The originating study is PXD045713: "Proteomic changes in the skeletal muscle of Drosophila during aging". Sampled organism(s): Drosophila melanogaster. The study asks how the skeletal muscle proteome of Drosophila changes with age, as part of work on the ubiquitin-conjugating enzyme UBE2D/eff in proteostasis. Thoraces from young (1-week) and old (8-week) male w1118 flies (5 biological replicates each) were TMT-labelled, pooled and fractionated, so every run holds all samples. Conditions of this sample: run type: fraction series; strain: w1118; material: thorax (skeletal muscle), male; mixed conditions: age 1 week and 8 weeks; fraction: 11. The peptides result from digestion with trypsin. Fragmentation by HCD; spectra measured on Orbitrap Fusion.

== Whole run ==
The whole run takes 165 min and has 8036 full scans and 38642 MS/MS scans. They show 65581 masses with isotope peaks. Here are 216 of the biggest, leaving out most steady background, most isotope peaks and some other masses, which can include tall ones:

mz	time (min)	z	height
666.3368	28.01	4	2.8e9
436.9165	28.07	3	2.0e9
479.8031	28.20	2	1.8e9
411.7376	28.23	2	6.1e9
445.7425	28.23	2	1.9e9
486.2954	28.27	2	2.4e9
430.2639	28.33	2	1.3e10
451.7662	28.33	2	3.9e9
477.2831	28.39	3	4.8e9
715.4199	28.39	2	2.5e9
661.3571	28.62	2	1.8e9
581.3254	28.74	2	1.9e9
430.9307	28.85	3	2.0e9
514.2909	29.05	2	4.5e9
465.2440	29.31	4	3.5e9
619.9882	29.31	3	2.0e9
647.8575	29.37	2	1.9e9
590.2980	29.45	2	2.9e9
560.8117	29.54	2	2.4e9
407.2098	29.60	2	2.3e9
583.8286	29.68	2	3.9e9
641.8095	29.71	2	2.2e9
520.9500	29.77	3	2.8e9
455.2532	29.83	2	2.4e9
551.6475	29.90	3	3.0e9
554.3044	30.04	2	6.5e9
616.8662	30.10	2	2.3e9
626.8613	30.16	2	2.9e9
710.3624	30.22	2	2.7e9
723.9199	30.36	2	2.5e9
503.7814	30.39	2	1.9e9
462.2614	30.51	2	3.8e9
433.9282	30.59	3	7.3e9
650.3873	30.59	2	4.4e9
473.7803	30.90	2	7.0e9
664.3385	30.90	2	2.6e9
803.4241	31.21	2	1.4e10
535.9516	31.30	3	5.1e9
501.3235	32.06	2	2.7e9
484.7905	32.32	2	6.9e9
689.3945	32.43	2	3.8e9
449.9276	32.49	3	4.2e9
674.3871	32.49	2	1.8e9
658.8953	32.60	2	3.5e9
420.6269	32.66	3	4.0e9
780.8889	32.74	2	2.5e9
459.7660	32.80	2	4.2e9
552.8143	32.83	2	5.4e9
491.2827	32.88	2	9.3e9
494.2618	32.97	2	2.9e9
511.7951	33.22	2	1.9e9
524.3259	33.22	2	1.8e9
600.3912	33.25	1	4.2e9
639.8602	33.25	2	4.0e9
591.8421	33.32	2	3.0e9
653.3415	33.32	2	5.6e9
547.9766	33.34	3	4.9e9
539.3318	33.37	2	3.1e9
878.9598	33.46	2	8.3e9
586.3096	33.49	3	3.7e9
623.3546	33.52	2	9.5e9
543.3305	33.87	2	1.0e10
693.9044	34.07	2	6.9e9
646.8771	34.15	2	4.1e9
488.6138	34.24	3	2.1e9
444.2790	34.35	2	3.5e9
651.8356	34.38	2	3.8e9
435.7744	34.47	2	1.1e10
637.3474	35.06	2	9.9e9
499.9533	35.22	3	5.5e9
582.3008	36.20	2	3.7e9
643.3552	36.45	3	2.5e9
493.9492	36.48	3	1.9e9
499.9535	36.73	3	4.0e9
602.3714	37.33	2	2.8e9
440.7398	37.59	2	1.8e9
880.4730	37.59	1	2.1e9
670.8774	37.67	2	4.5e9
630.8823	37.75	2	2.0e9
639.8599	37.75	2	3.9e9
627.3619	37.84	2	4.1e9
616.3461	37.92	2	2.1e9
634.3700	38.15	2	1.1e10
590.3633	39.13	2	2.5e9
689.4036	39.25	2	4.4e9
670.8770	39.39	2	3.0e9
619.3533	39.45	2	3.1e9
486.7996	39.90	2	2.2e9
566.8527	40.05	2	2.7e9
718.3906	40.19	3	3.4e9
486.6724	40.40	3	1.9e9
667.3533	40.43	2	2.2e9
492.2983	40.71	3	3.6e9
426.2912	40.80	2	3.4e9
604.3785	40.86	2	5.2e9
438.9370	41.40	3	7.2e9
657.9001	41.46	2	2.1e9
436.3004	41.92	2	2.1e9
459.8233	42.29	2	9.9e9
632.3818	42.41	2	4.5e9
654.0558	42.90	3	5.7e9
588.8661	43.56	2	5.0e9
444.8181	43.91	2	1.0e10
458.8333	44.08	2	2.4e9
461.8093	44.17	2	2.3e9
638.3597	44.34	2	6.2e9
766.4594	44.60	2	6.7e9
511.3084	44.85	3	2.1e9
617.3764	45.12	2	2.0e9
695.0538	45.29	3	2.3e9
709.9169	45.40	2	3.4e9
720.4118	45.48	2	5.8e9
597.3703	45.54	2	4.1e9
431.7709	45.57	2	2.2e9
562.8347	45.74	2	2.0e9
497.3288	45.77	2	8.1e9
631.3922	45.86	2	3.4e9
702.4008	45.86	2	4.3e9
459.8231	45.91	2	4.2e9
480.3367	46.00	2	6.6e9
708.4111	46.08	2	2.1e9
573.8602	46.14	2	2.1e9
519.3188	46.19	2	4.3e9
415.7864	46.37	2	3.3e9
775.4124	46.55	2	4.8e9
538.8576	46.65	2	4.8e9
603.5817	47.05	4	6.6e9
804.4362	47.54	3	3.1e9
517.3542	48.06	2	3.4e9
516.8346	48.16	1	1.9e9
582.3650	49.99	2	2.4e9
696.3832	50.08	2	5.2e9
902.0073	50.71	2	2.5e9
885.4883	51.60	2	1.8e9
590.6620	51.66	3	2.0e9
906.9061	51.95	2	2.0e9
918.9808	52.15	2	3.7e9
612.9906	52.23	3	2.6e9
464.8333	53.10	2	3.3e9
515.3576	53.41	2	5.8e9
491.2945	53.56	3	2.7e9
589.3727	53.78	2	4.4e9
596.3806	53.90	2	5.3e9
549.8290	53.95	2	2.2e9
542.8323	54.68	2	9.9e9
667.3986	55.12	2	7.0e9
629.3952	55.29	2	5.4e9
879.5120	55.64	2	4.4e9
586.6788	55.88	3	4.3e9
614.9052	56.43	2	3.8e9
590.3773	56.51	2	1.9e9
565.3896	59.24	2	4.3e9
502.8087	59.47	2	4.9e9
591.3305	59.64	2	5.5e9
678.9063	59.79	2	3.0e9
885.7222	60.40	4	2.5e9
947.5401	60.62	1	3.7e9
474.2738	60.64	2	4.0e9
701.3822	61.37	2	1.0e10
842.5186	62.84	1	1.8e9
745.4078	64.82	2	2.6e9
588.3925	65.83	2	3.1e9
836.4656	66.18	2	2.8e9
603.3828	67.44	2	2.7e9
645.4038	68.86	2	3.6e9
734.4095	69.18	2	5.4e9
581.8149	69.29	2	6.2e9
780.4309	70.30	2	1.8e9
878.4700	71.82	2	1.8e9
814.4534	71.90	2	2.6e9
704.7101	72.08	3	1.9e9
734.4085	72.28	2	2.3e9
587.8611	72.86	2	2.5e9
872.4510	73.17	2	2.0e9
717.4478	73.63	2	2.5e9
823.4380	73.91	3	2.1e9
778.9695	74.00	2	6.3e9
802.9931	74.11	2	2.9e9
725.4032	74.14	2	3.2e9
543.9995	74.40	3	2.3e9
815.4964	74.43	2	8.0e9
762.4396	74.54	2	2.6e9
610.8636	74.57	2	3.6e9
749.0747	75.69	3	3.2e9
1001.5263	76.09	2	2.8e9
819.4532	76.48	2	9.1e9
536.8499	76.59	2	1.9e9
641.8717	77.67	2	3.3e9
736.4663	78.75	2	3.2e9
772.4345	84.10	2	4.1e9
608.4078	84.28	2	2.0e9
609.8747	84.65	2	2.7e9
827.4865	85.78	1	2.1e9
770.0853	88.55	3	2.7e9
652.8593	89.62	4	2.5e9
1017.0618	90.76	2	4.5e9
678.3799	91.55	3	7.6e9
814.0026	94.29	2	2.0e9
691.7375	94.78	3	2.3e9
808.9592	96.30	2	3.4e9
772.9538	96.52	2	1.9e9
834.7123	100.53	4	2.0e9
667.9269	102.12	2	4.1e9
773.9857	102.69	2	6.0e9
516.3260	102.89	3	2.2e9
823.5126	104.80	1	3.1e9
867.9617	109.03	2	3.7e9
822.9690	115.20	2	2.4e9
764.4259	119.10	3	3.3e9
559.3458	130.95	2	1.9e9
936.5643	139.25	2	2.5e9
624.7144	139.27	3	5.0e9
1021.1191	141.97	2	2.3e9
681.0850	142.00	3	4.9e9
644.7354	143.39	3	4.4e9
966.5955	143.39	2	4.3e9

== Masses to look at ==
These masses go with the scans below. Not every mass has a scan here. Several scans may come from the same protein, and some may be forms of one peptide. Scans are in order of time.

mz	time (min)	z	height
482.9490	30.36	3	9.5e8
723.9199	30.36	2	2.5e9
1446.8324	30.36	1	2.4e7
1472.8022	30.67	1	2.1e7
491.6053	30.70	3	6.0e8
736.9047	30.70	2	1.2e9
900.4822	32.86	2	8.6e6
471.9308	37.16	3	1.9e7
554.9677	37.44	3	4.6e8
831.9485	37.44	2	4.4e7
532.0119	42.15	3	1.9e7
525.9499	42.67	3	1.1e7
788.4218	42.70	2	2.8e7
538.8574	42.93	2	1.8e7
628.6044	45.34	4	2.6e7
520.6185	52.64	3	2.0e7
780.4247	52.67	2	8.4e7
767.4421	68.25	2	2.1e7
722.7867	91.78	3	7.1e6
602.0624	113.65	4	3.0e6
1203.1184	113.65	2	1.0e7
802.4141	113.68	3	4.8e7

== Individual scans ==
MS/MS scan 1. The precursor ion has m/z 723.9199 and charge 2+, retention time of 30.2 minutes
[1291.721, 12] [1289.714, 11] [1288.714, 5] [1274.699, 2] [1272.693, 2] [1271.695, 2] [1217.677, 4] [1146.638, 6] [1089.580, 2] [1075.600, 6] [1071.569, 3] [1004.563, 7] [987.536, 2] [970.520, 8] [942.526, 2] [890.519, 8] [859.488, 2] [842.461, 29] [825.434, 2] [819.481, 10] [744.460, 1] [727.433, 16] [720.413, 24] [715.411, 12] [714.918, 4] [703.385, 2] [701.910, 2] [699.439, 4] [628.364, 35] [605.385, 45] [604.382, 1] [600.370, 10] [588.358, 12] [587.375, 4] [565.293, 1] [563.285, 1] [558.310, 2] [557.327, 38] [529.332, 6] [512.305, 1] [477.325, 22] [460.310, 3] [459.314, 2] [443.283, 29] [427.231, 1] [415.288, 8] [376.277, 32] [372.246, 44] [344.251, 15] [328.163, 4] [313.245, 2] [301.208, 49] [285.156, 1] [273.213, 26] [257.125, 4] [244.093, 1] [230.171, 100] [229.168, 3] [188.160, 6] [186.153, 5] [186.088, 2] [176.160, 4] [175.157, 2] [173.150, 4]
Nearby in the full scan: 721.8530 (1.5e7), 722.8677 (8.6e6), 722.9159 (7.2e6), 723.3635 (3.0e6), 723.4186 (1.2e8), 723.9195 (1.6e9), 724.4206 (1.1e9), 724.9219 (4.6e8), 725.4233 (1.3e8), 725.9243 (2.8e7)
Peak assignments: 186.09 [internal AN]; 230.17 [tag ion]; 244.09 [internal DQ]; 257.13 [internal AAN]; 273.21 [a1]; 285.16 [internal NAV]; 301.21 [b1]; 328.16 [internal AANA]; 344.25 [a2]; 372.25 [b2]; 376.28 [y1]; 415.29 [a3]; 443.28 [b3]; 459.31 [y2-H2O]; 477.33 [y2]; 529.33 [a4]; 557.33 [b4]; 587.38 [y3-H2O]; 588.36 [y3-NH3]; 600.37 [a5]; 605.39 [y3]; 628.36 [b5]; 699.44 [a6]; 703.39 [y4-NH3]; 714.92 [parent-H2O²⁺]; 715.41 [parent-NH3²⁺]; 720.41 [y4]; 727.43 [b6]; 819.48 [y5]; 825.43 [b7-NH3]; 842.46 [b7]; 890.52 [y6]; 942.53 [a8]; 970.52 [b8]; 987.54 [y7-NH3]; 1004.56 [y7]; 1071.57 [b9]; 1075.60 [y8]; 1146.64 [y9]
Ranked matches:
- (+229.16)-AAANAVDQTK(+229.16) (very strong)
From: RH51979p (CG1648, Q8IGD2)

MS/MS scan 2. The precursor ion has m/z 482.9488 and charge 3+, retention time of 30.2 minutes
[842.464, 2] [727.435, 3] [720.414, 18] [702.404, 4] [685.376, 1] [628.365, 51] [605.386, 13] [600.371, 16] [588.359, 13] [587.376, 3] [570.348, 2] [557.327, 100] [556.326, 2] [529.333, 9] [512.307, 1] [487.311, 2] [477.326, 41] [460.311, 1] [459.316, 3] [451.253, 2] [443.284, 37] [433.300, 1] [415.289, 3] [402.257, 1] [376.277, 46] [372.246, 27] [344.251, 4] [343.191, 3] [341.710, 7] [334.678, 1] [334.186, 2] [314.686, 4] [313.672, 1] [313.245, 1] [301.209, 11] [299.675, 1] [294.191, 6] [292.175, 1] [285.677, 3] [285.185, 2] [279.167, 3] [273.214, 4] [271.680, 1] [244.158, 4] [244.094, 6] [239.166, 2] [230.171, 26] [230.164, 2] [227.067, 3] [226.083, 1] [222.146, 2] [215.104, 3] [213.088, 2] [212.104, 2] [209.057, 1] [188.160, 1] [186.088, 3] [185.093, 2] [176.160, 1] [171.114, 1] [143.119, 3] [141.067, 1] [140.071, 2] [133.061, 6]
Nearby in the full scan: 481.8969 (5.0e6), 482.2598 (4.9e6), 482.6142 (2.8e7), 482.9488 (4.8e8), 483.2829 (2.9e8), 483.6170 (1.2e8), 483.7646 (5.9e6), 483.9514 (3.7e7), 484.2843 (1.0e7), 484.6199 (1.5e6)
The same neutral mass as scan 1, in a different charge state and at about the same time. Recurring here: that scan's b4, b5, b6, b7, y1, y2, y3 and y4.
Peak assignments: 143.12 [internal AV-CO]; 171.11 [internal AV]; 186.09 [internal AN]; 215.10 [internal VD]; 230.16 [y2-H2O²⁺]; 230.17 [tag ion]; 239.17 [y2²⁺]; 244.09 [internal DQ]; 273.21 [a1]; 294.19 [y3-H2O²⁺]; 301.21 [b1]; 344.25 [a2]; 372.25 [b2]; 376.28 [y1]; 415.29 [a3]; 443.28 [b3]; 459.32 [y2-H2O]; 477.33 [y2]; 529.33 [a4]; 557.33 [b4]; 587.38 [y3-H2O]; 588.36 [y3-NH3]; 600.37 [a5]; 605.39 [y3]; 628.37 [b5]; 702.40 [y4-H2O]; 720.41 [y4]; 727.44 [b6]; 842.46 [b7]
Ranked matches:
- (+229.16)-AAANAVDQTK(+229.16) (very strong)
From: RH51979p (CG1648, Q8IGD2)

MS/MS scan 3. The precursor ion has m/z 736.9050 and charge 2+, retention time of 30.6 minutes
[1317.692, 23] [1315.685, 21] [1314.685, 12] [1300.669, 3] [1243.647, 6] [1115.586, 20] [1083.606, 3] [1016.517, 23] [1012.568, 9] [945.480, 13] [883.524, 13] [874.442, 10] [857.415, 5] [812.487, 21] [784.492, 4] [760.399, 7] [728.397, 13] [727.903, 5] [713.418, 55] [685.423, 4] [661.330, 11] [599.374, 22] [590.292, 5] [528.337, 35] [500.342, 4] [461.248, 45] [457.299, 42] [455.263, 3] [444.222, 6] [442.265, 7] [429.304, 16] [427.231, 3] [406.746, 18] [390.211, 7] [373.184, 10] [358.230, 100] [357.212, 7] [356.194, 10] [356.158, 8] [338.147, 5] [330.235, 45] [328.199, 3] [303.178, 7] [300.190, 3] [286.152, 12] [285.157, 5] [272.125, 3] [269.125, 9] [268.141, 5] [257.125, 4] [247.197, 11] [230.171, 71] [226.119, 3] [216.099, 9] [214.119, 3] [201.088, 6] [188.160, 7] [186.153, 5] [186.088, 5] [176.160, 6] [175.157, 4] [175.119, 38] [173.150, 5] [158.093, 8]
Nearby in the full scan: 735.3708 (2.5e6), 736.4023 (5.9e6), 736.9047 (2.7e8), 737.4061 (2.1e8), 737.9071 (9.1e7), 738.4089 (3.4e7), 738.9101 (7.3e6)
Peak assignments: 158.09 [y1-NH3]; 175.12 [y1]; 186.09 [internal AN]; 201.09 [internal AE]; 214.12 [internal NV]; 216.10 [internal SQ]; 230.17 [tag ion]; 257.13 [internal AAN]; 272.13 [internal AEA]; 285.16 [internal ANV]; 286.15 [y2-NH3]; 303.18 [y2]; 330.24 [a1]; 356.19 [internal VAAN]; 358.23 [b1]; 373.18 [y3-NH3]; 390.21 [y3]; 429.30 [a2]; 444.22 [y4-NH3]; 457.30 [b2]; 461.25 [y4]; 500.34 [a3]; 528.34 [b3]; 590.29 [y5]; 599.37 [b4]; 661.33 [y6]; 685.42 [a5]; 713.42 [b5]; 727.90 [parent-H2O²⁺]; 728.40 [parent-NH3²⁺]; 760.40 [y7]; 784.49 [a6]; 812.49 [b6]; 857.42 [y8-NH3]; 874.44 [y8]; 883.52 [b7]; 945.48 [y9]; 1012.57 [b8]; 1016.52 [y10]; 1083.61 [b9]; 1115.59 [y11]
Ranked matches:
- (+229.16)-QVAANVAEASQR (very strong)
From: RH51979p (CG1648, Q8IGD2)

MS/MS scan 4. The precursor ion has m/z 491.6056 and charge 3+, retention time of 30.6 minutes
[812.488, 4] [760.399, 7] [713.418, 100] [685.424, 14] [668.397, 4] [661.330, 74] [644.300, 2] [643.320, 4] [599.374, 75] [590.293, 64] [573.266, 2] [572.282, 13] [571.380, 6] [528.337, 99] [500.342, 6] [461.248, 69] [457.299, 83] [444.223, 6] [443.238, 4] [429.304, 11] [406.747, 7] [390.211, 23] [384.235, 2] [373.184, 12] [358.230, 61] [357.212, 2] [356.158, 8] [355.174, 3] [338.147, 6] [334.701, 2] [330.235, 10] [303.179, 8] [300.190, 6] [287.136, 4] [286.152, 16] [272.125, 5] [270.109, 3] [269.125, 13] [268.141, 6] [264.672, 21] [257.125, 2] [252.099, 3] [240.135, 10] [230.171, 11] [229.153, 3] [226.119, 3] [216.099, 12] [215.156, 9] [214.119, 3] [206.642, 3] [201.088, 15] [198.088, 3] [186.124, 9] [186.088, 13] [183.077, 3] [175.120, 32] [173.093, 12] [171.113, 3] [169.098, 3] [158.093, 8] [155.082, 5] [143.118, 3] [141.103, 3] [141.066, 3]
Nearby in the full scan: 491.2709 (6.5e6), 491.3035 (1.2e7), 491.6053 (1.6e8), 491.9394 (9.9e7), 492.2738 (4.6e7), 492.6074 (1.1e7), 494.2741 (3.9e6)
The same neutral mass as scan 3, in a different charge state and at about the same time. Recurring here: scan 3's b6, y1, y2, y3, y4, y5, y6 and y7.
Peak assignments: 143.12 [internal VA-CO]; 158.09 [y1-NH3]; 171.11 [internal VA]; 173.09 [internal AE-CO]; 175.12 [y1]; 183.08 [internal AE-H2O]; 186.09 [internal AN]; 186.12 [internal NV-CO]; 198.09 [internal SQ-H2O]; 201.09 [internal AE]; 214.12 [internal NV]; 216.10 [internal SQ]; 230.17 [tag ion]; 257.13 [internal AAN]; 272.13 [internal AEA]; 286.15 [y2-NH3]; 287.14 [y5-NH3²⁺]; 303.18 [y2]; 330.24 [a1]; 358.23 [b1]; 373.18 [y3-NH3]; 390.21 [y3]; 429.30 [a2]; 443.24 [y4-H2O]; 444.22 [y4-NH3]; 457.30 [b2]; 461.25 [y4]; 500.34 [a3]; 528.34 [b3]; 571.38 [a4]; 572.28 [y5-H2O]; 573.27 [y5-NH3]; 590.29 [y5]; 599.37 [b4]; 643.32 [y6-H2O]; 644.30 [y6-NH3]; 661.33 [y6]; 685.42 [a5]; 713.42 [b5]; 760.40 [y7]; 812.49 [b6]
Ranked matches:
- (+229.16)-QVAANVAEASQR (very strong)
From: RH51979p (CG1648, Q8IGD2)

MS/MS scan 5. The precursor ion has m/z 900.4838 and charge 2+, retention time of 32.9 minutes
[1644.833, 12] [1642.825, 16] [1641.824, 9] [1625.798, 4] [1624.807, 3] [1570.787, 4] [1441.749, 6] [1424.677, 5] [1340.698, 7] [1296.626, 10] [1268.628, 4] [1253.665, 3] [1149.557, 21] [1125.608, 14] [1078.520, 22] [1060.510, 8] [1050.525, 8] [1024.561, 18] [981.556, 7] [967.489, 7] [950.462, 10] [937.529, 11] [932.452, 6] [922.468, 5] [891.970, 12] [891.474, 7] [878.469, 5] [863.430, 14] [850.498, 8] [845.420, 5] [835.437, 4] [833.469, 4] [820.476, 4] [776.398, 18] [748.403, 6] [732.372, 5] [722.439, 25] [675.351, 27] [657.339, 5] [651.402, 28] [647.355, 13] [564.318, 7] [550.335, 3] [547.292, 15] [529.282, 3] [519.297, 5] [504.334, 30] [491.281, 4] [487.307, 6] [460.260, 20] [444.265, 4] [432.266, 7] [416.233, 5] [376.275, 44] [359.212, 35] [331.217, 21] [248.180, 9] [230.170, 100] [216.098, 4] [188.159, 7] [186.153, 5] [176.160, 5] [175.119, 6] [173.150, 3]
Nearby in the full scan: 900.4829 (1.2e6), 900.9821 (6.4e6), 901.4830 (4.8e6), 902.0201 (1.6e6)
Peak assignments: 216.10 [internal SQ]; 230.17 [tag ion]; 331.22 [a1]; 359.21 [b1]; 376.28 [y1]; 432.27 [a2]; 460.26 [b2]; 487.31 [y2-NH3]; 504.33 [y2]; 519.30 [a3]; 529.28 [b3-H2O]; 547.29 [b3]; 647.36 [a4]; 651.40 [y3]; 657.34 [b4-H2O]; 675.35 [b4]; 722.44 [y4]; 748.40 [a5]; 776.40 [b5]; 833.47 [y5-NH3]; 835.44 [a6]; 845.42 [b6-H2O]; 850.50 [y5]; 863.43 [b6]; 891.47 [parent-H2O²⁺]; 891.97 [parent-NH3²⁺]; 922.47 [a7]; 932.45 [b7-H2O]; 937.53 [y6]; 950.46 [b7]; 1024.56 [y7]; 1050.53 [a8]; 1060.51 [b8-H2O]; 1078.52 [b8]; 1125.61 [y8]; 1149.56 [b9]; 1253.67 [y9]; 1268.63 [a10]; 1296.63 [b10]; 1340.70 [y10]; 1424.68 [b11]; 1441.75 [y11]
Ranked matches:
- (+229.16)-ETSQTSSQAFQK(+229.16) (very strong)
From: LD21067p (PAPLA1, Q9VLS7)

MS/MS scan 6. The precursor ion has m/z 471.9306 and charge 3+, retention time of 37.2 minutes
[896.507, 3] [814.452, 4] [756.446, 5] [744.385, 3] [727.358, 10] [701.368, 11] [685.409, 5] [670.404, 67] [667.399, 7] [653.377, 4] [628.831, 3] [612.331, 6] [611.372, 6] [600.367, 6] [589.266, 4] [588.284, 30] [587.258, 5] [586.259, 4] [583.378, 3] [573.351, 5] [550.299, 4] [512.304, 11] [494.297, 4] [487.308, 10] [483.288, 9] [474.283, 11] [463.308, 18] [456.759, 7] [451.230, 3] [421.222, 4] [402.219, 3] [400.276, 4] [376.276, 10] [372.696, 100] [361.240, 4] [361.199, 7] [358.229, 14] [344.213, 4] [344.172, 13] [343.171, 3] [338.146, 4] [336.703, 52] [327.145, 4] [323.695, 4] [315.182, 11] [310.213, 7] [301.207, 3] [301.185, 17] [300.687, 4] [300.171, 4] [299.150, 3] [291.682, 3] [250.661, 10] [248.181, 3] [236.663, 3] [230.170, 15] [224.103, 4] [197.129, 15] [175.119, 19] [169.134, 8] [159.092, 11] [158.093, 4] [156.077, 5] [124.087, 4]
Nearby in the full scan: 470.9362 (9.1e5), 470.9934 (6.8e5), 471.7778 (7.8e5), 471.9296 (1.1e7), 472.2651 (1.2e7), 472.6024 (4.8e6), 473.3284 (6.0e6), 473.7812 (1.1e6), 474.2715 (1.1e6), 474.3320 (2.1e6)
Peak assignments: 158.09 [y1-NH3]; 159.09 [imm W]; 169.13 [internal PV-CO]; 175.12 [y1]; 197.13 [internal PV]; 230.17 [tag ion]; 250.66 [b2²⁺]; 300.17 [internal IW]; 310.21 [internal PVI]; 315.18 [b3²⁺]; 344.17 [y2-NH3]; 344.21 [b1]; 361.20 [y2]; 372.70 [b4²⁺]; 421.22 [b5²⁺]; 474.28 [y3]; 483.29 [b2-NH3]; 573.35 [y4]; 612.33 [b3-NH3]; 653.38 [y5-NH3]; 670.40 [y5]; 727.36 [b4-NH3]; 744.39 [b4]
Ranked matches:
- (+229.16)-NREDPVIWR (very strong)
From: Cytosolic Fe-S cluster assembly factor Nubp2 homolog (Nubp2, Q9VPD2)

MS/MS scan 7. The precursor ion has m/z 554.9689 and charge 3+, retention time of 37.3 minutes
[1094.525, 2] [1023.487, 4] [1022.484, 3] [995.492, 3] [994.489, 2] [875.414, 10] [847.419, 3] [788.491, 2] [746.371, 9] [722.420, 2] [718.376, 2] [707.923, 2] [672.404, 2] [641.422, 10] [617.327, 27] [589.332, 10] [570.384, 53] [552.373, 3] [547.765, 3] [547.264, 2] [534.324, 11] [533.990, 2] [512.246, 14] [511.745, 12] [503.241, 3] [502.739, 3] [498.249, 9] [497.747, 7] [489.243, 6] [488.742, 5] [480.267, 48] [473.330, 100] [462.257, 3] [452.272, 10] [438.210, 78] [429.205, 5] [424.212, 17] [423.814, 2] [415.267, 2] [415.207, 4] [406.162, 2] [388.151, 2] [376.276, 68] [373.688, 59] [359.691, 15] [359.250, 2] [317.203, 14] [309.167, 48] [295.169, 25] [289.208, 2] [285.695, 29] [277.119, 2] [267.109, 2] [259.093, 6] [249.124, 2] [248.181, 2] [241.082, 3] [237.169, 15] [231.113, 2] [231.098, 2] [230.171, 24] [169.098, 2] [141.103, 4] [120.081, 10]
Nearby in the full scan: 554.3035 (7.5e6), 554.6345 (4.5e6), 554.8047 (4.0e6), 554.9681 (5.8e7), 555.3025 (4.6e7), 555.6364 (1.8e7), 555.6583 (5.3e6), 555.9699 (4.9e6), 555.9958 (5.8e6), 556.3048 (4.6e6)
Peak assignments: 120.08 [imm F]; 141.10 [internal AP-CO]; 169.10 [internal AP]; 230.17 [tag ion]; 231.10 [internal EE-CO]; 237.17 [y2²⁺]; 241.08 [internal EE-H2O]; 249.12 [internal EF-CO]; 259.09 [internal EE]; 267.11 [internal HE]; 277.12 [internal EF]; 285.70 [y3²⁺]; 289.21 [a1]; 309.17 [b3²⁺]; 317.20 [b1]; 359.25 [y1-NH3]; 373.69 [b4²⁺]; 376.28 [y1]; 388.15 [internal EEF-H2O]; 406.16 [internal EEF]; 429.21 [b5-H2O²⁺]; 438.21 [b5²⁺]; 452.27 [a2]; 462.26 [b2-H2O]; 473.33 [y2]; 480.27 [b2]; 502.74 [b6-H2O²⁺]; 503.24 [b6-H2O²⁺ 13C]; 511.75 [b6²⁺]; 512.25 [b6²⁺ 13C]; 547.26 [b7²⁺]; 547.77 [b7²⁺ 13C]; 552.37 [y3-H2O]; 570.38 [y3]; 589.33 [a3]; 617.33 [b3]; 641.42 [y4]; 718.38 [a4]; 746.37 [b4]; 788.49 [y5]; 847.42 [a5]; 875.41 [b5]; 994.49 [a6]; 995.49 [a6 13C]; 1022.48 [b6]; 1023.49 [b6 13C]
Ranked matches:
- (+229.16)-SYHEEFAPPK(+229.16) (very strong)
From: Adenylate kinase 2 (Ak2, Q9U915)

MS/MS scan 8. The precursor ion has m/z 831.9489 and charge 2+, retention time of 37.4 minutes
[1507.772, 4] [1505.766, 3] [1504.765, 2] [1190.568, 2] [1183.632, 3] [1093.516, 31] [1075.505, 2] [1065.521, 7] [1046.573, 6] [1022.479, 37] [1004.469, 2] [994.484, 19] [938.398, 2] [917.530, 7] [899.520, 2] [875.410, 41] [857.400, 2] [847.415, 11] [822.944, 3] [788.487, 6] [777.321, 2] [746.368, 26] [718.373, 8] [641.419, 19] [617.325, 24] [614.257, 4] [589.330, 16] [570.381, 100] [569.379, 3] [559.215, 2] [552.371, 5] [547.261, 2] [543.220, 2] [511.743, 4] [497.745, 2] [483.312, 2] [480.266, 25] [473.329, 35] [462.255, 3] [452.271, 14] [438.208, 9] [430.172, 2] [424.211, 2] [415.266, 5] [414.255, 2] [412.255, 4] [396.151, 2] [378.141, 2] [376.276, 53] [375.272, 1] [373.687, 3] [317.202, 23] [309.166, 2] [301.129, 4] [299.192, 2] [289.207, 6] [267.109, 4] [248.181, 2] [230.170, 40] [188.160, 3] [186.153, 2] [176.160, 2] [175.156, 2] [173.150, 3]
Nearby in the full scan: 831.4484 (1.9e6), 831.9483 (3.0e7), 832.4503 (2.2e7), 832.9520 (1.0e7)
Same neutral mass as scan 7, in a different charge state and at about the same time. Shared peaks include that scan's b6, b6²⁺, b7²⁺, y1, y2, y3, y4 and y5.
Peak assignments: 230.17 [tag ion]; 267.11 [internal HE]; 289.21 [a1]; 301.13 [internal YH]; 317.20 [b1]; 376.28 [y1]; 378.14 [internal HEE-H2O]; 396.15 [internal HEE]; 430.17 [internal YHE]; 438.21 [b5²⁺]; 452.27 [a2]; 462.26 [b2-H2O]; 473.33 [y2]; 480.27 [b2]; 511.74 [b6²⁺]; 543.22 [internal HEEF]; 547.26 [b7²⁺]; 552.37 [y3-H2O]; 559.22 [internal YHEE]; 570.38 [y3]; 589.33 [a3]; 617.33 [b3]; 641.42 [y4]; 718.37 [a4]; 746.37 [b4]; 788.49 [y5]; 822.94 [parent-H2O²⁺]; 847.42 [a5]; 857.40 [b5-H2O]; 875.41 [b5]; 899.52 [y6-H2O]; 917.53 [y6]; 994.48 [a6]; 1004.47 [b6-H2O]; 1022.48 [b6]; 1046.57 [y7]; 1065.52 [a7]; 1075.51 [b7-H2O]; 1093.52 [b7]; 1183.63 [y8]; 1190.57 [b8]
Ranked matches:
- (+229.16)-SYHEEFAPPK(+229.16) (very strong)
From: Adenylate kinase 2 (Ak2, Q9U915)

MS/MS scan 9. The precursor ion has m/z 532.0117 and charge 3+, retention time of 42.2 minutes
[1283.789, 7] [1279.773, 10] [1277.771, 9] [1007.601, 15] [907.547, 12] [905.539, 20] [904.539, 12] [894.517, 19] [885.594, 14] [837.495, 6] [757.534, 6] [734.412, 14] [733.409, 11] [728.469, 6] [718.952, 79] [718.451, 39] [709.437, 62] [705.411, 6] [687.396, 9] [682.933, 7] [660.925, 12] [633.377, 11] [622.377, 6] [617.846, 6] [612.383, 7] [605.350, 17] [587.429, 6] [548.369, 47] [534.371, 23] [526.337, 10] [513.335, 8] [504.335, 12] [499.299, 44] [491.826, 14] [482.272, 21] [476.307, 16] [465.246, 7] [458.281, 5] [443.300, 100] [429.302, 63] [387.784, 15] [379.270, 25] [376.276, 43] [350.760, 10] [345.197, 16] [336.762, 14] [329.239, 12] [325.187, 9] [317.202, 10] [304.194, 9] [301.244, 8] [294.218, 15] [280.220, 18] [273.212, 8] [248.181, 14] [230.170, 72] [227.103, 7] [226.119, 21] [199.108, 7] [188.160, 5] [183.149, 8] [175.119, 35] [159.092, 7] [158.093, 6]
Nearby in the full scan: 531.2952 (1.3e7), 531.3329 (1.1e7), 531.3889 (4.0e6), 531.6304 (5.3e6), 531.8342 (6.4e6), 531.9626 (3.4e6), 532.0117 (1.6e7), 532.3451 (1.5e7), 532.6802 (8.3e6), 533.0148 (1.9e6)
Peak assignments: 158.09 [y1-NH3]; 175.12 [y1]; 230.17 [tag ion]; 294.22 [b1²⁺]; 325.19 [internal PQV]; 350.76 [b2²⁺]; 379.27 [b3²⁺]; 443.30 [b4²⁺]; 482.27 [y4-NH3]; 491.83 [b5²⁺]; 499.30 [y4]; 526.34 [parent-NH3³⁺]; 548.37 [b6²⁺]; 587.43 [b1]; 612.38 [y5]; 660.93 [b8²⁺]; 709.44 [y6]; 757.53 [b3]; 837.50 [y7]; 885.59 [b4]; 894.52 [y8]; 1007.60 [y9]
Ranked matches:
- (+229.16)-K(+229.16)LGQPLPQVR (very strong)
From: EG:22E5.5 protein (EG:22E5.5, Q7K7B5)

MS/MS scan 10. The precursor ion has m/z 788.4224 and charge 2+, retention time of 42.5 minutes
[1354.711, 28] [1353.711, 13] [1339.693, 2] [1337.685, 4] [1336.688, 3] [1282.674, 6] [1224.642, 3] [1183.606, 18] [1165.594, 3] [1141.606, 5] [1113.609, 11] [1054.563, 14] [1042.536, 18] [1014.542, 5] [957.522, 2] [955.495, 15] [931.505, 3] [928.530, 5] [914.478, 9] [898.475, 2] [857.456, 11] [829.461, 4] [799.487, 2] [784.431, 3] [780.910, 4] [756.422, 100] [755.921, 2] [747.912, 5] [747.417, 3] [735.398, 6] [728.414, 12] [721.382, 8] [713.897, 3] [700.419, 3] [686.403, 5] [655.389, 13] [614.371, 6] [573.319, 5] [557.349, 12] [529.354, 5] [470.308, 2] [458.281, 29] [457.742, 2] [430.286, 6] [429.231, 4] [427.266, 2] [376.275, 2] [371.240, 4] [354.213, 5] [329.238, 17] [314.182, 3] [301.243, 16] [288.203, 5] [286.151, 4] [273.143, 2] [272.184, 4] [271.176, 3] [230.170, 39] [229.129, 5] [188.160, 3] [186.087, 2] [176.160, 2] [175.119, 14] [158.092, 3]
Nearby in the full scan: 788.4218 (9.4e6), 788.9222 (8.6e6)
Peak assignments: 158.09 [y1-NH3]; 175.12 [y1]; 230.17 [tag ion]; 271.18 [y2-NH3]; 288.20 [y2]; 301.24 [a1]; 329.24 [b1]; 371.24 [y3-CH4SO]; 430.29 [a2]; 458.28 [b2]; 470.31 [y4-CH4SO]; 529.35 [a3]; 557.35 [b3]; 614.37 [b4]; 655.39 [y6-CH4SO]; 700.42 [a5]; 728.41 [b5]; 756.42 [parent-CH4SO²⁺]; 784.43 [y7-CH4SO]; 829.46 [a6]; 857.46 [b6]; 898.48 [y8-CH4SO]; 914.48 [b7]; 955.50 [y9-CH4SO]; 1014.54 [a8]; 1042.54 [b8]; 1054.56 [y10-CH4SO]; 1113.61 [a9]; 1141.61 [b9]; 1183.61 [y11-CH4SO]; 1224.64 [b10-CH4SO]
Ranked matches:
- (+229.16)-VEVGNEGQVM(+15.99)LR (very strong)
From: EG:22E5.5 protein (EG:22E5.5, Q7K7B5)

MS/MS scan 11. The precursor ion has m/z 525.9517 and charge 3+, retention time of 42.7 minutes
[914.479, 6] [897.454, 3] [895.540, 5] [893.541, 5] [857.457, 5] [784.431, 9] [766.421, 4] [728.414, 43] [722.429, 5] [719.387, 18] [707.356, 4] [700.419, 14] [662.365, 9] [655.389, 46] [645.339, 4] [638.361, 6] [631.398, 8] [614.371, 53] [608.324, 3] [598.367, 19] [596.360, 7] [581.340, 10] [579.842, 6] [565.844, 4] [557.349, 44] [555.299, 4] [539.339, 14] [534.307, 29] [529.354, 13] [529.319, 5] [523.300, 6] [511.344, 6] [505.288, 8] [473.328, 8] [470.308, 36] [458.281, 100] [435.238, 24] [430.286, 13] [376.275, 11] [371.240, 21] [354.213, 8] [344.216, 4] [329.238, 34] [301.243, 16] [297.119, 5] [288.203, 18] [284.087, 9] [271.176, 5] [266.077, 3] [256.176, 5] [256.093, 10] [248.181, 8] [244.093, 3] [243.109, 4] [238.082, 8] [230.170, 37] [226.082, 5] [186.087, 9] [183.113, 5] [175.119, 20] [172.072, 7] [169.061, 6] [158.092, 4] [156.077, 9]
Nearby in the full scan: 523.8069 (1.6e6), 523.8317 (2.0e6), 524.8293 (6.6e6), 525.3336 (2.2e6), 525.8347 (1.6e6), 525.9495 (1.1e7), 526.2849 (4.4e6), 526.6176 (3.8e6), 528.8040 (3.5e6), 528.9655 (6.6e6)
The same neutral mass as scan 10, at another charge and at about the same time. Shared peaks include scan 10's b2, b3, b4, b5, b6, b7, y1 and y2.
Peak assignments: 158.09 [y1-NH3]; 172.07 [internal GN]; 175.12 [y1]; 186.09 [internal GQ]; 226.08 [internal NE-H2O]; 230.17 [tag ion]; 244.09 [internal NE]; 271.18 [y2-NH3]; 288.20 [y2]; 301.24 [a1]; 329.24 [b1]; 371.24 [y3-CH4SO]; 430.29 [a2]; 435.24 [y3]; 458.28 [b2]; 470.31 [y4-CH4SO]; 529.35 [a3]; 534.31 [y4]; 539.34 [b3-H2O]; 557.35 [b3]; 596.36 [b4-H2O]; 598.37 [y5-CH4SO]; 614.37 [b4]; 645.34 [y5-NH3]; 655.39 [y6-CH4SO]; 662.37 [y5]; 700.42 [a5]; 719.39 [y6]; 728.41 [b5]; 784.43 [y7-CH4SO]; 857.46 [b6]; 897.45 [b7-NH3]; 914.48 [b7]
Ranked matches:
- (+229.16)-VEVGNEGQVM(+15.99)LR (very strong)
From: EG:22E5.5 protein (EG:22E5.5, Q7K7B5)

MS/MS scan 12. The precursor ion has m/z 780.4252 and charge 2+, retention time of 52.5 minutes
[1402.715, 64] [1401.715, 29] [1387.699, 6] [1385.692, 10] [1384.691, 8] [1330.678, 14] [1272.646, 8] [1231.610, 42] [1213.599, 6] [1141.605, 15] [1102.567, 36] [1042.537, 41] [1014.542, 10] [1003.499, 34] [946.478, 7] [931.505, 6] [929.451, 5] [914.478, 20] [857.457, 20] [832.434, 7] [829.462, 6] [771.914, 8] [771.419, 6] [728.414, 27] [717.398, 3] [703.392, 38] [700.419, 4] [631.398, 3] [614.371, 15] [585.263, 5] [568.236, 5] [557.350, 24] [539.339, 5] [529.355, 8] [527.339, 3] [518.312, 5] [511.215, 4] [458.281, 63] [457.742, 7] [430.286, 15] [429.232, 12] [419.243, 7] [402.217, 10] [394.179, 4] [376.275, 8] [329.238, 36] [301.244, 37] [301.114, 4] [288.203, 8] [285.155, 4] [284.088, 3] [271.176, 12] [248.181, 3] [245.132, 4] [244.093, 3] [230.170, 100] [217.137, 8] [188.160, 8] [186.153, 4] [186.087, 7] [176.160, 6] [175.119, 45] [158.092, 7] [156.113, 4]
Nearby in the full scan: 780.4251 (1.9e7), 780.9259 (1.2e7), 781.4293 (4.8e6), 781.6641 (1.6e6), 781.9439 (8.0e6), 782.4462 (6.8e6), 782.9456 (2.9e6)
Against scan 10, this peptide measures about 15.99 Da lighter. Shared peaks include that scan's b4, b5, b6, b7, b8, b9, y1 and y2.
Peak assignments: 158.09 [y1-NH3]; 175.12 [y1]; 186.09 [internal GQ]; 217.14 [internal ML-CO]; 230.17 [tag ion]; 244.09 [internal NE]; 245.13 [internal ML]; 271.18 [y2-NH3]; 285.16 [internal GQV]; 288.20 [y2]; 301.11 [internal GNE]; 301.24 [a1]; 329.24 [b1]; 402.22 [y3-NH3]; 419.24 [y3]; 430.29 [a2]; 458.28 [b2]; 518.31 [y4]; 529.36 [a3]; 539.34 [b3-H2O]; 557.35 [b3]; 614.37 [b4]; 700.42 [a5]; 703.39 [y6]; 728.41 [b5]; 771.42 [parent-H2O²⁺]; 771.91 [parent-NH3²⁺]; 829.46 [a6]; 832.43 [y7]; 857.46 [b6]; 914.48 [b7]; 929.45 [y8-NH3]; 946.48 [y8]; 1003.50 [y9]; 1014.54 [a8]; 1042.54 [b8]; 1102.57 [y10]; 1141.61 [b9]; 1213.60 [y11-H2O]; 1231.61 [y11]; 1272.65 [b10]
Ranked matches:
- (+229.16)-VEVGNEGQVMLR (very strong)
From: EG:22E5.5 protein (EG:22E5.5, Q7K7B5)

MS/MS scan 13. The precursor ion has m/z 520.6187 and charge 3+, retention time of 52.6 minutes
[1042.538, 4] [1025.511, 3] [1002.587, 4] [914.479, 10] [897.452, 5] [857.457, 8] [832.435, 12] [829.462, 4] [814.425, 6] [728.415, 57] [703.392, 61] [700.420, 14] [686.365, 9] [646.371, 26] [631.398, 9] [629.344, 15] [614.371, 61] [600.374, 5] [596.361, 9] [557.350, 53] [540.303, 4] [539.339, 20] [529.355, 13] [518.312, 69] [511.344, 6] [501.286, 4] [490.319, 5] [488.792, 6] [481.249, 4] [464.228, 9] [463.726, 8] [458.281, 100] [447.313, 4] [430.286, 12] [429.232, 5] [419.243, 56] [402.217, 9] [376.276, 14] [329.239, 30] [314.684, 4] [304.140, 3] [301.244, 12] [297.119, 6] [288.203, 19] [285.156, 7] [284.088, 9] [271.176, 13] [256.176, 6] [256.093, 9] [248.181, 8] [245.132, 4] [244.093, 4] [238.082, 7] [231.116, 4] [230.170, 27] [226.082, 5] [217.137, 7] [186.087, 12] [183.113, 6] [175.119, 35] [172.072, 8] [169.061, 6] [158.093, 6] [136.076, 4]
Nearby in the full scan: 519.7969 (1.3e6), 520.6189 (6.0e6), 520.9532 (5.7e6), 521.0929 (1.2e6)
The same neutral mass as scan 12, at another charge and at about the same time. Shared peaks include scan 12's b7, b8, y1, y2, y3, y4, y6 and y7.
Peak assignments: 158.09 [y1-NH3]; 172.07 [internal GN]; 175.12 [y1]; 186.09 [internal GQ]; 217.14 [internal ML-CO]; 226.08 [internal NE-H2O]; 230.17 [tag ion]; 231.12 [internal VM]; 244.09 [internal NE]; 245.13 [internal ML]; 271.18 [y2-NH3]; 285.16 [internal GQV]; 288.20 [y2]; 301.24 [a1]; 329.24 [b1]; 402.22 [y3-NH3]; 419.24 [y3]; 430.29 [a2]; 458.28 [b2]; 501.29 [y4-NH3]; 518.31 [y4]; 529.36 [a3]; 539.34 [b3-H2O]; 557.35 [b3]; 596.36 [b4-H2O]; 614.37 [b4]; 629.34 [y5-NH3]; 646.37 [y5]; 686.37 [y6-NH3]; 700.42 [a5]; 703.39 [y6]; 728.42 [b5]; 814.43 [y7-H2O]; 829.46 [a6]; 832.44 [y7]; 857.46 [b6]; 897.45 [b7-NH3]; 914.48 [b7]; 1025.51 [b8-NH3]; 1042.54 [b8]
Ranked matches:
- (+229.16)-VEVGNEGQVMLR (very strong)
From: EG:22E5.5 protein (EG:22E5.5, Q7K7B5)

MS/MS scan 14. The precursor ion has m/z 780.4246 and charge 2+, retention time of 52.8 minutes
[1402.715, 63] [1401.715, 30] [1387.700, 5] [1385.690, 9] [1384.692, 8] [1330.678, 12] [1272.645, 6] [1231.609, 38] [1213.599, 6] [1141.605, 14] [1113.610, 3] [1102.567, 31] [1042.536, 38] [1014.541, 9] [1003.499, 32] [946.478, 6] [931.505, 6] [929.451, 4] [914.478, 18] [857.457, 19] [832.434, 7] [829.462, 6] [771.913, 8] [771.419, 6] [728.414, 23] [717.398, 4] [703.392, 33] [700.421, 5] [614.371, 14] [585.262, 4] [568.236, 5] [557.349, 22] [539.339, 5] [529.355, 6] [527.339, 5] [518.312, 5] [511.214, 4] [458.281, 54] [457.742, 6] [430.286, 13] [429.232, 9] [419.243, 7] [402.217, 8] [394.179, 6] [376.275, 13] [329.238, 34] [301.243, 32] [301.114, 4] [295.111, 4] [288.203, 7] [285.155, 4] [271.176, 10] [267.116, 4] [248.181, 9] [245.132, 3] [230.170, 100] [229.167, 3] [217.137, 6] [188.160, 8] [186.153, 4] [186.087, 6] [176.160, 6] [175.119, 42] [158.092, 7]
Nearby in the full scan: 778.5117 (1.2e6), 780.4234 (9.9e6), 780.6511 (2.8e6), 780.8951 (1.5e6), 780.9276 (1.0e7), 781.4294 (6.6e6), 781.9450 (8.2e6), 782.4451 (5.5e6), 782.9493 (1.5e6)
The same neutral mass as scan 13, at another charge and at about the same time. Recurring here: scan 13's b7, b8, y1, y2, y3, y4, y6 and y7.
Peak assignments: 158.09 [y1-NH3]; 175.12 [y1]; 186.09 [internal GQ]; 217.14 [internal ML-CO]; 230.17 [tag ion]; 245.13 [internal ML]; 271.18 [y2-NH3]; 285.16 [internal GQV]; 288.20 [y2]; 301.11 [internal GNE]; 301.24 [a1]; 329.24 [b1]; 402.22 [y3-NH3]; 419.24 [y3]; 430.29 [a2]; 458.28 [b2]; 518.31 [y4]; 529.36 [a3]; 539.34 [b3-H2O]; 557.35 [b3]; 614.37 [b4]; 700.42 [a5]; 703.39 [y6]; 728.41 [b5]; 771.42 [parent-H2O²⁺]; 771.91 [parent-NH3²⁺]; 829.46 [a6]; 832.43 [y7]; 857.46 [b6]; 914.48 [b7]; 929.45 [y8-NH3]; 946.48 [y8]; 1003.50 [y9]; 1014.54 [a8]; 1042.54 [b8]; 1102.57 [y10]; 1113.61 [a9]; 1141.61 [b9]; 1213.60 [y11-H2O]; 1231.61 [y11]; 1272.65 [b10]
Ranked matches:
- (+229.16)-VEVGNEGQVMLR (very strong)
From: EG:22E5.5 protein (EG:22E5.5, Q7K7B5)

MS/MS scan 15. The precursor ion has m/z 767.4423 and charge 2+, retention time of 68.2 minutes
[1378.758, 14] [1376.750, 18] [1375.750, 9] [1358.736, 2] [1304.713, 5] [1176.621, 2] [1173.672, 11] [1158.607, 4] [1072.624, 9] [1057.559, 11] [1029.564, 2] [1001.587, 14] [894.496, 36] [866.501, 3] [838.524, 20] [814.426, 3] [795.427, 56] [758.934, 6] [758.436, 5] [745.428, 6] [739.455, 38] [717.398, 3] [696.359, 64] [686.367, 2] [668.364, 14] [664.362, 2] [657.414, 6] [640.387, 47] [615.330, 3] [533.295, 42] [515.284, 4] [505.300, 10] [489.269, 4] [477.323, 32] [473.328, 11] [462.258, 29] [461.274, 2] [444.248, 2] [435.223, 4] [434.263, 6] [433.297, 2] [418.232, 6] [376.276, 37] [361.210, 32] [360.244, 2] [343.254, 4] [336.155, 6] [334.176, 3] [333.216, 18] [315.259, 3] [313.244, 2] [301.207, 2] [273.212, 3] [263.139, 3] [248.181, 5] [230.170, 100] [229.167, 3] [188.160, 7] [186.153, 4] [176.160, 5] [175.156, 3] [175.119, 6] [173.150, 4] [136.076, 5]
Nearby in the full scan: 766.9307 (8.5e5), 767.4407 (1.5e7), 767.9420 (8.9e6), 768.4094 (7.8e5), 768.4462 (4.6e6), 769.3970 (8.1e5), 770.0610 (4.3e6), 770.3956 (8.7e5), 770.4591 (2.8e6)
Peak assignments: 136.08 [imm Y]; 230.17 [tag ion]; 263.14 [internal YV]; 333.22 [a1]; 334.18 [internal AYV]; 336.16 [internal TAY]; 361.21 [b1]; 376.28 [y1]; 434.26 [a2]; 435.22 [internal TAYV]; 444.25 [b2-H2O]; 462.26 [b2]; 477.32 [y2]; 505.30 [a3]; 515.28 [b3-H2O]; 533.30 [b3]; 640.39 [y3]; 668.36 [a4]; 696.36 [b4]; 739.46 [y4]; 758.44 [parent-H2O²⁺]; 758.93 [parent-NH3²⁺]; 795.43 [b5]; 838.52 [y5]; 866.50 [a6]; 894.50 [b6]; 1001.59 [y6]; 1029.56 [a7]; 1057.56 [b7]; 1072.62 [y7]; 1158.61 [b8]; 1173.67 [y8]
Ranked matches:
- (+229.16)-MTAYVVYTK(+229.16) (very strong)
From: LD44914p (Dmel\CG1635, Q95TK5)

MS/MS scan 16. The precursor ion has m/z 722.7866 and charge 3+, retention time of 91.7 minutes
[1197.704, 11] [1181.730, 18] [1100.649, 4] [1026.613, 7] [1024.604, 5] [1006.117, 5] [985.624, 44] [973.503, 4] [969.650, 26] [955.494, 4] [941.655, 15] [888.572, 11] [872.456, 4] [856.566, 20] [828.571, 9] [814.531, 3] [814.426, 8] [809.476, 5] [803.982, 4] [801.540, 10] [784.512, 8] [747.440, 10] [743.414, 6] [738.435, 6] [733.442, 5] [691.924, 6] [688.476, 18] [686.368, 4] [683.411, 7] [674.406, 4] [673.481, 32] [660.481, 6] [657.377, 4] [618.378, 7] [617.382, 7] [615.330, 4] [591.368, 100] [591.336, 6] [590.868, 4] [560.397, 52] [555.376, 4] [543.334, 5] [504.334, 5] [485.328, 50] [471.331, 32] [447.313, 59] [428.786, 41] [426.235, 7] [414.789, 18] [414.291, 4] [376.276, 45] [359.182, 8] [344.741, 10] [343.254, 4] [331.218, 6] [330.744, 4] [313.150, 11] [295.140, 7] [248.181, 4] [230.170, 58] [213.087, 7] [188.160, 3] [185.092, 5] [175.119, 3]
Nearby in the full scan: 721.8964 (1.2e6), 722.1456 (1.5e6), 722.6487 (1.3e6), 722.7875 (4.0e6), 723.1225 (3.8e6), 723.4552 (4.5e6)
Peak assignments: 185.09 [internal PS]; 213.09 [internal PD]; 230.17 [tag ion]; 295.14 [internal PSQ-H2O]; 313.15 [internal PSQ]; 331.22 [b1]; 344.74 [b2²⁺]; 376.28 [y1]; 426.24 [internal PSQL]; 428.79 [b4²⁺]; 447.31 [y2]; 485.33 [b5²⁺]; 560.40 [y3]; 591.37 [b7²⁺]; 660.48 [a2]; 673.48 [y4]; 674.41 [b9-H2O²⁺]; 683.41 [b9²⁺]; 688.48 [b2]; 738.44 [b10-H2O²⁺]; 747.44 [b10²⁺]; 784.51 [y5-NH3]; 801.54 [y5]; 803.98 [b11²⁺]; 828.57 [a4]; 856.57 [b4]; 888.57 [y6]; 941.66 [a5]; 969.65 [b5]; 985.62 [y7]; 1100.65 [y8]; 1181.73 [b7]; 1197.70 [y9]
Ranked matches:
- (+229.16)-TK(+229.16)PALPDPSQLLAK(+229.16) (very strong)
From: RH33060p (BcDNA:RH33060, Q9W152)

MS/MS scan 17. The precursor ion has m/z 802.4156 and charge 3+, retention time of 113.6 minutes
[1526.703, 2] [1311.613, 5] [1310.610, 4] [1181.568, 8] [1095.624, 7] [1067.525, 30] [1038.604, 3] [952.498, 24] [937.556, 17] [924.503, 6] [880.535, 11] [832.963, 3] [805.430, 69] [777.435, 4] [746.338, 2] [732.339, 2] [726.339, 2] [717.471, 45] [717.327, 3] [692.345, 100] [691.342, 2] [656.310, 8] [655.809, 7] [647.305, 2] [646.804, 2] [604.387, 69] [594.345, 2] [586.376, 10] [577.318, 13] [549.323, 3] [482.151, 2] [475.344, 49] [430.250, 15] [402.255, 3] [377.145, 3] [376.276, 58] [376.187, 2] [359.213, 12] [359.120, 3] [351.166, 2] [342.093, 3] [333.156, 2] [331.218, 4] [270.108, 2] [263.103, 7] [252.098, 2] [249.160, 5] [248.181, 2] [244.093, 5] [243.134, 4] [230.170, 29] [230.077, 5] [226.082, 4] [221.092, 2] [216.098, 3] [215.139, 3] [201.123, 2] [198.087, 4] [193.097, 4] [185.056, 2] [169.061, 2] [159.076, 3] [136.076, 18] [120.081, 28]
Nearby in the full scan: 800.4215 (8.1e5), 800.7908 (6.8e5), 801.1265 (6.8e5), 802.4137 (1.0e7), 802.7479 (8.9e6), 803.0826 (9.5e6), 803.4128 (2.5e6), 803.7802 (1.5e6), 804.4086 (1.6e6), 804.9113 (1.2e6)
Peak assignments: 120.08 [imm F]; 136.08 [imm Y]; 159.08 [internal GT]; 193.10 [internal GY-CO]; 198.09 [internal GTG-H2O]; 215.14 [internal IE-CO]; 216.10 [internal GTG]; 221.09 [internal GY]; 226.08 [internal NE-H2O]; 230.08 [internal DN]; 230.17 [tag ion]; 243.13 [internal IE]; 244.09 [internal NE]; 263.10 [internal FD]; 331.22 [a1]; 359.12 [internal DNE]; 359.21 [b1]; 376.19 [internal FDL]; 376.28 [y1]; 377.15 [internal FDN]; 402.26 [a2]; 430.25 [b2]; 475.34 [y2]; 549.32 [a3]; 577.32 [b3]; 586.38 [y3-H2O]; 604.39 [y3]; 692.35 [b4]; 717.47 [y4]; 777.44 [a5]; 805.43 [b5]; 880.54 [y5]; 924.50 [a6]; 937.56 [y6]; 952.50 [b6]; 1038.60 [y7]; 1067.53 [b7]; 1095.62 [y8]; 1181.57 [b8]; 1310.61 [b9]; 1311.61 [b9 13C]
Ranked matches:
- (+229.16)-EAFDLFDNEGTGYIEVK(+229.16) (very strong)
From: RE19335p (CG17493, Q8SXJ8)

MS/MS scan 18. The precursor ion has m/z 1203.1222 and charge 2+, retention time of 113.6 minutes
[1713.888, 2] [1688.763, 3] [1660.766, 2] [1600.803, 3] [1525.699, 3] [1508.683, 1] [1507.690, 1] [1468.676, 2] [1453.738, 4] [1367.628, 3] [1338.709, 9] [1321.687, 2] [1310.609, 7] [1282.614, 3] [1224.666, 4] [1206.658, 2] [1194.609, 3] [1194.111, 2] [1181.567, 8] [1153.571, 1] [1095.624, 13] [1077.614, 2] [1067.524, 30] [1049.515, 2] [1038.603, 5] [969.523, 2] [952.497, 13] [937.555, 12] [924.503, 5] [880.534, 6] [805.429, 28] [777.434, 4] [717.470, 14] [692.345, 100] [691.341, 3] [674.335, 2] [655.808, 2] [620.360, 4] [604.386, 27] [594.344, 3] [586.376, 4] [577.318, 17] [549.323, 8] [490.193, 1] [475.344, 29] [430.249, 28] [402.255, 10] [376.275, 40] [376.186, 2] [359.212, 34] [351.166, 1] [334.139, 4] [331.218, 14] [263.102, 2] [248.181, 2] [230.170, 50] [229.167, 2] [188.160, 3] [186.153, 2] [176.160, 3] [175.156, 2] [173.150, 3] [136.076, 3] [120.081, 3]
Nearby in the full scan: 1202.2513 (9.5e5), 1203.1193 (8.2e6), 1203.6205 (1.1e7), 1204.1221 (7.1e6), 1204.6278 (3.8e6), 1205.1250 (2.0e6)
The same neutral mass as scan 17, at another charge and at about the same time. Recurring here: that scan's y1, y2, y3, y4, y5, y6, y7 and y8.
Peak assignments: 120.08 [imm F]; 136.08 [imm Y]; 230.17 [tag ion]; 263.10 [internal FD]; 331.22 [a1]; 334.14 [internal AFD]; 359.21 [b1]; 376.19 [internal FDL]; 376.28 [y1]; 402.26 [a2]; 430.25 [b2]; 475.34 [y2]; 549.32 [a3]; 577.32 [b3]; 586.38 [y3-H2O]; 604.39 [y3]; 674.34 [b4-H2O]; 692.35 [b4]; 717.47 [y4]; 777.43 [a5]; 805.43 [b5]; 880.53 [y5]; 924.50 [a6]; 937.56 [y6]; 952.50 [b6]; 1038.60 [y7]; 1049.52 [b7-H2O]; 1067.52 [b7]; 1077.61 [y8-H2O]; 1095.62 [y8]; 1153.57 [a8]; 1181.57 [b8]; 1194.11 [parent-H2O²⁺]; 1194.61 [parent-NH3²⁺]; 1206.66 [y9-H2O]; 1224.67 [y9]; 1282.61 [a9]; 1310.61 [b9]; 1321.69 [y10-NH3]; 1338.71 [y10]; 1367.63 [b10]; 1453.74 [y11]; 1468.68 [b11]; 1507.69 [b12-H2O]; 1508.68 [b12-NH3]; 1525.70 [b12]; 1600.80 [y12]; 1660.77 [a13]; 1688.76 [b13]; 1713.89 [y13]
Ranked matches:
- (+229.16)-EAFDLFDNEGTGYIEVK(+229.16) (very strong)
From: RE19335p (CG17493, Q8SXJ8)

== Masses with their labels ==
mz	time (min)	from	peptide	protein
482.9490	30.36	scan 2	(+229.16)-AAANAVDQTK(+229.16)	RH51979p (Q8IGD2)
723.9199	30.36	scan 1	(+229.16)-AAANAVDQTK(+229.16)	RH51979p (Q8IGD2)
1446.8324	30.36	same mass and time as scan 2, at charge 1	(+229.16)-AAANAVDQTK(+229.16)	RH51979p (Q8IGD2)
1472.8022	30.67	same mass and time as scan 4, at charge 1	(+229.16)-QVAANVAEASQR	RH51979p (Q8IGD2)
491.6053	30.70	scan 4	(+229.16)-QVAANVAEASQR	RH51979p (Q8IGD2)
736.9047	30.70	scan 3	(+229.16)-QVAANVAEASQR	RH51979p (Q8IGD2)
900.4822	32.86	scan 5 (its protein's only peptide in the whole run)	(+229.16)-ETSQTSSQAFQK(+229.16)	PAPLA1 (rests on one peptide)
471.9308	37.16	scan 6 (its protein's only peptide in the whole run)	(+229.16)-NREDPVIWR	Nubp2 (rests on one peptide)
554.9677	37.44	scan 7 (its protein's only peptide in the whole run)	(+229.16)-SYHEEFAPPK(+229.16)	Ak2 (rests on one peptide)
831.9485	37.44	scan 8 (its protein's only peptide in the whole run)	(+229.16)-SYHEEFAPPK(+229.16)	Ak2 (rests on one peptide)
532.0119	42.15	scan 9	(+229.16)-K(+229.16)LGQPLPQVR	EG:22E5.5
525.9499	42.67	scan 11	(+229.16)-VEVGNEGQVM(+15.99)LR	EG:22E5.5
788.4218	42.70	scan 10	(+229.16)-VEVGNEGQVM(+15.99)LR	EG:22E5.5
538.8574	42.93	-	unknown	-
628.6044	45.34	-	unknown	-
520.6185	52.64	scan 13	(+229.16)-VEVGNEGQVMLR	EG:22E5.5
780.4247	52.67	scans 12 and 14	(+229.16)-VEVGNEGQVMLR	EG:22E5.5
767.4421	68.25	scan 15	(+229.16)-MTAYVVYTK(+229.16)	LD44914p (Q95TK5)
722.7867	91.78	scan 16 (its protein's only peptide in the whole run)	(+229.16)-TK(+229.16)PALPDPSQLLAK(+229.16)	RH33060p (Q9W152) (rests on one peptide)
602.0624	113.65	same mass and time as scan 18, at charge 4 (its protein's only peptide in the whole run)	(+229.16)-EAFDLFDNEGTGYIEVK(+229.16)	RE19335p (Q8SXJ8) (rests on one peptide)
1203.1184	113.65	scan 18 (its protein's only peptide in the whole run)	(+229.16)-EAFDLFDNEGTGYIEVK(+229.16)	RE19335p (Q8SXJ8) (rests on one peptide)
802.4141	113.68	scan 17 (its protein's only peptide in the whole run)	(+229.16)-EAFDLFDNEGTGYIEVK(+229.16)	RE19335p (Q8SXJ8) (rests on one peptide)

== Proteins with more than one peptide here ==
- Scans 1, 2, 3 and 4: 2 peptides of RH51979p (CG1648, Q8IGD2). These scans cover residues 131-152 of its 241 residues.
- Scans 9, 10, 11, 12, 13 and 14: 2 peptides of EG:22E5.5 protein (EG:22E5.5, Q7K7B5). These scans cover residues 217-228 and 656-665 of its 665 residues.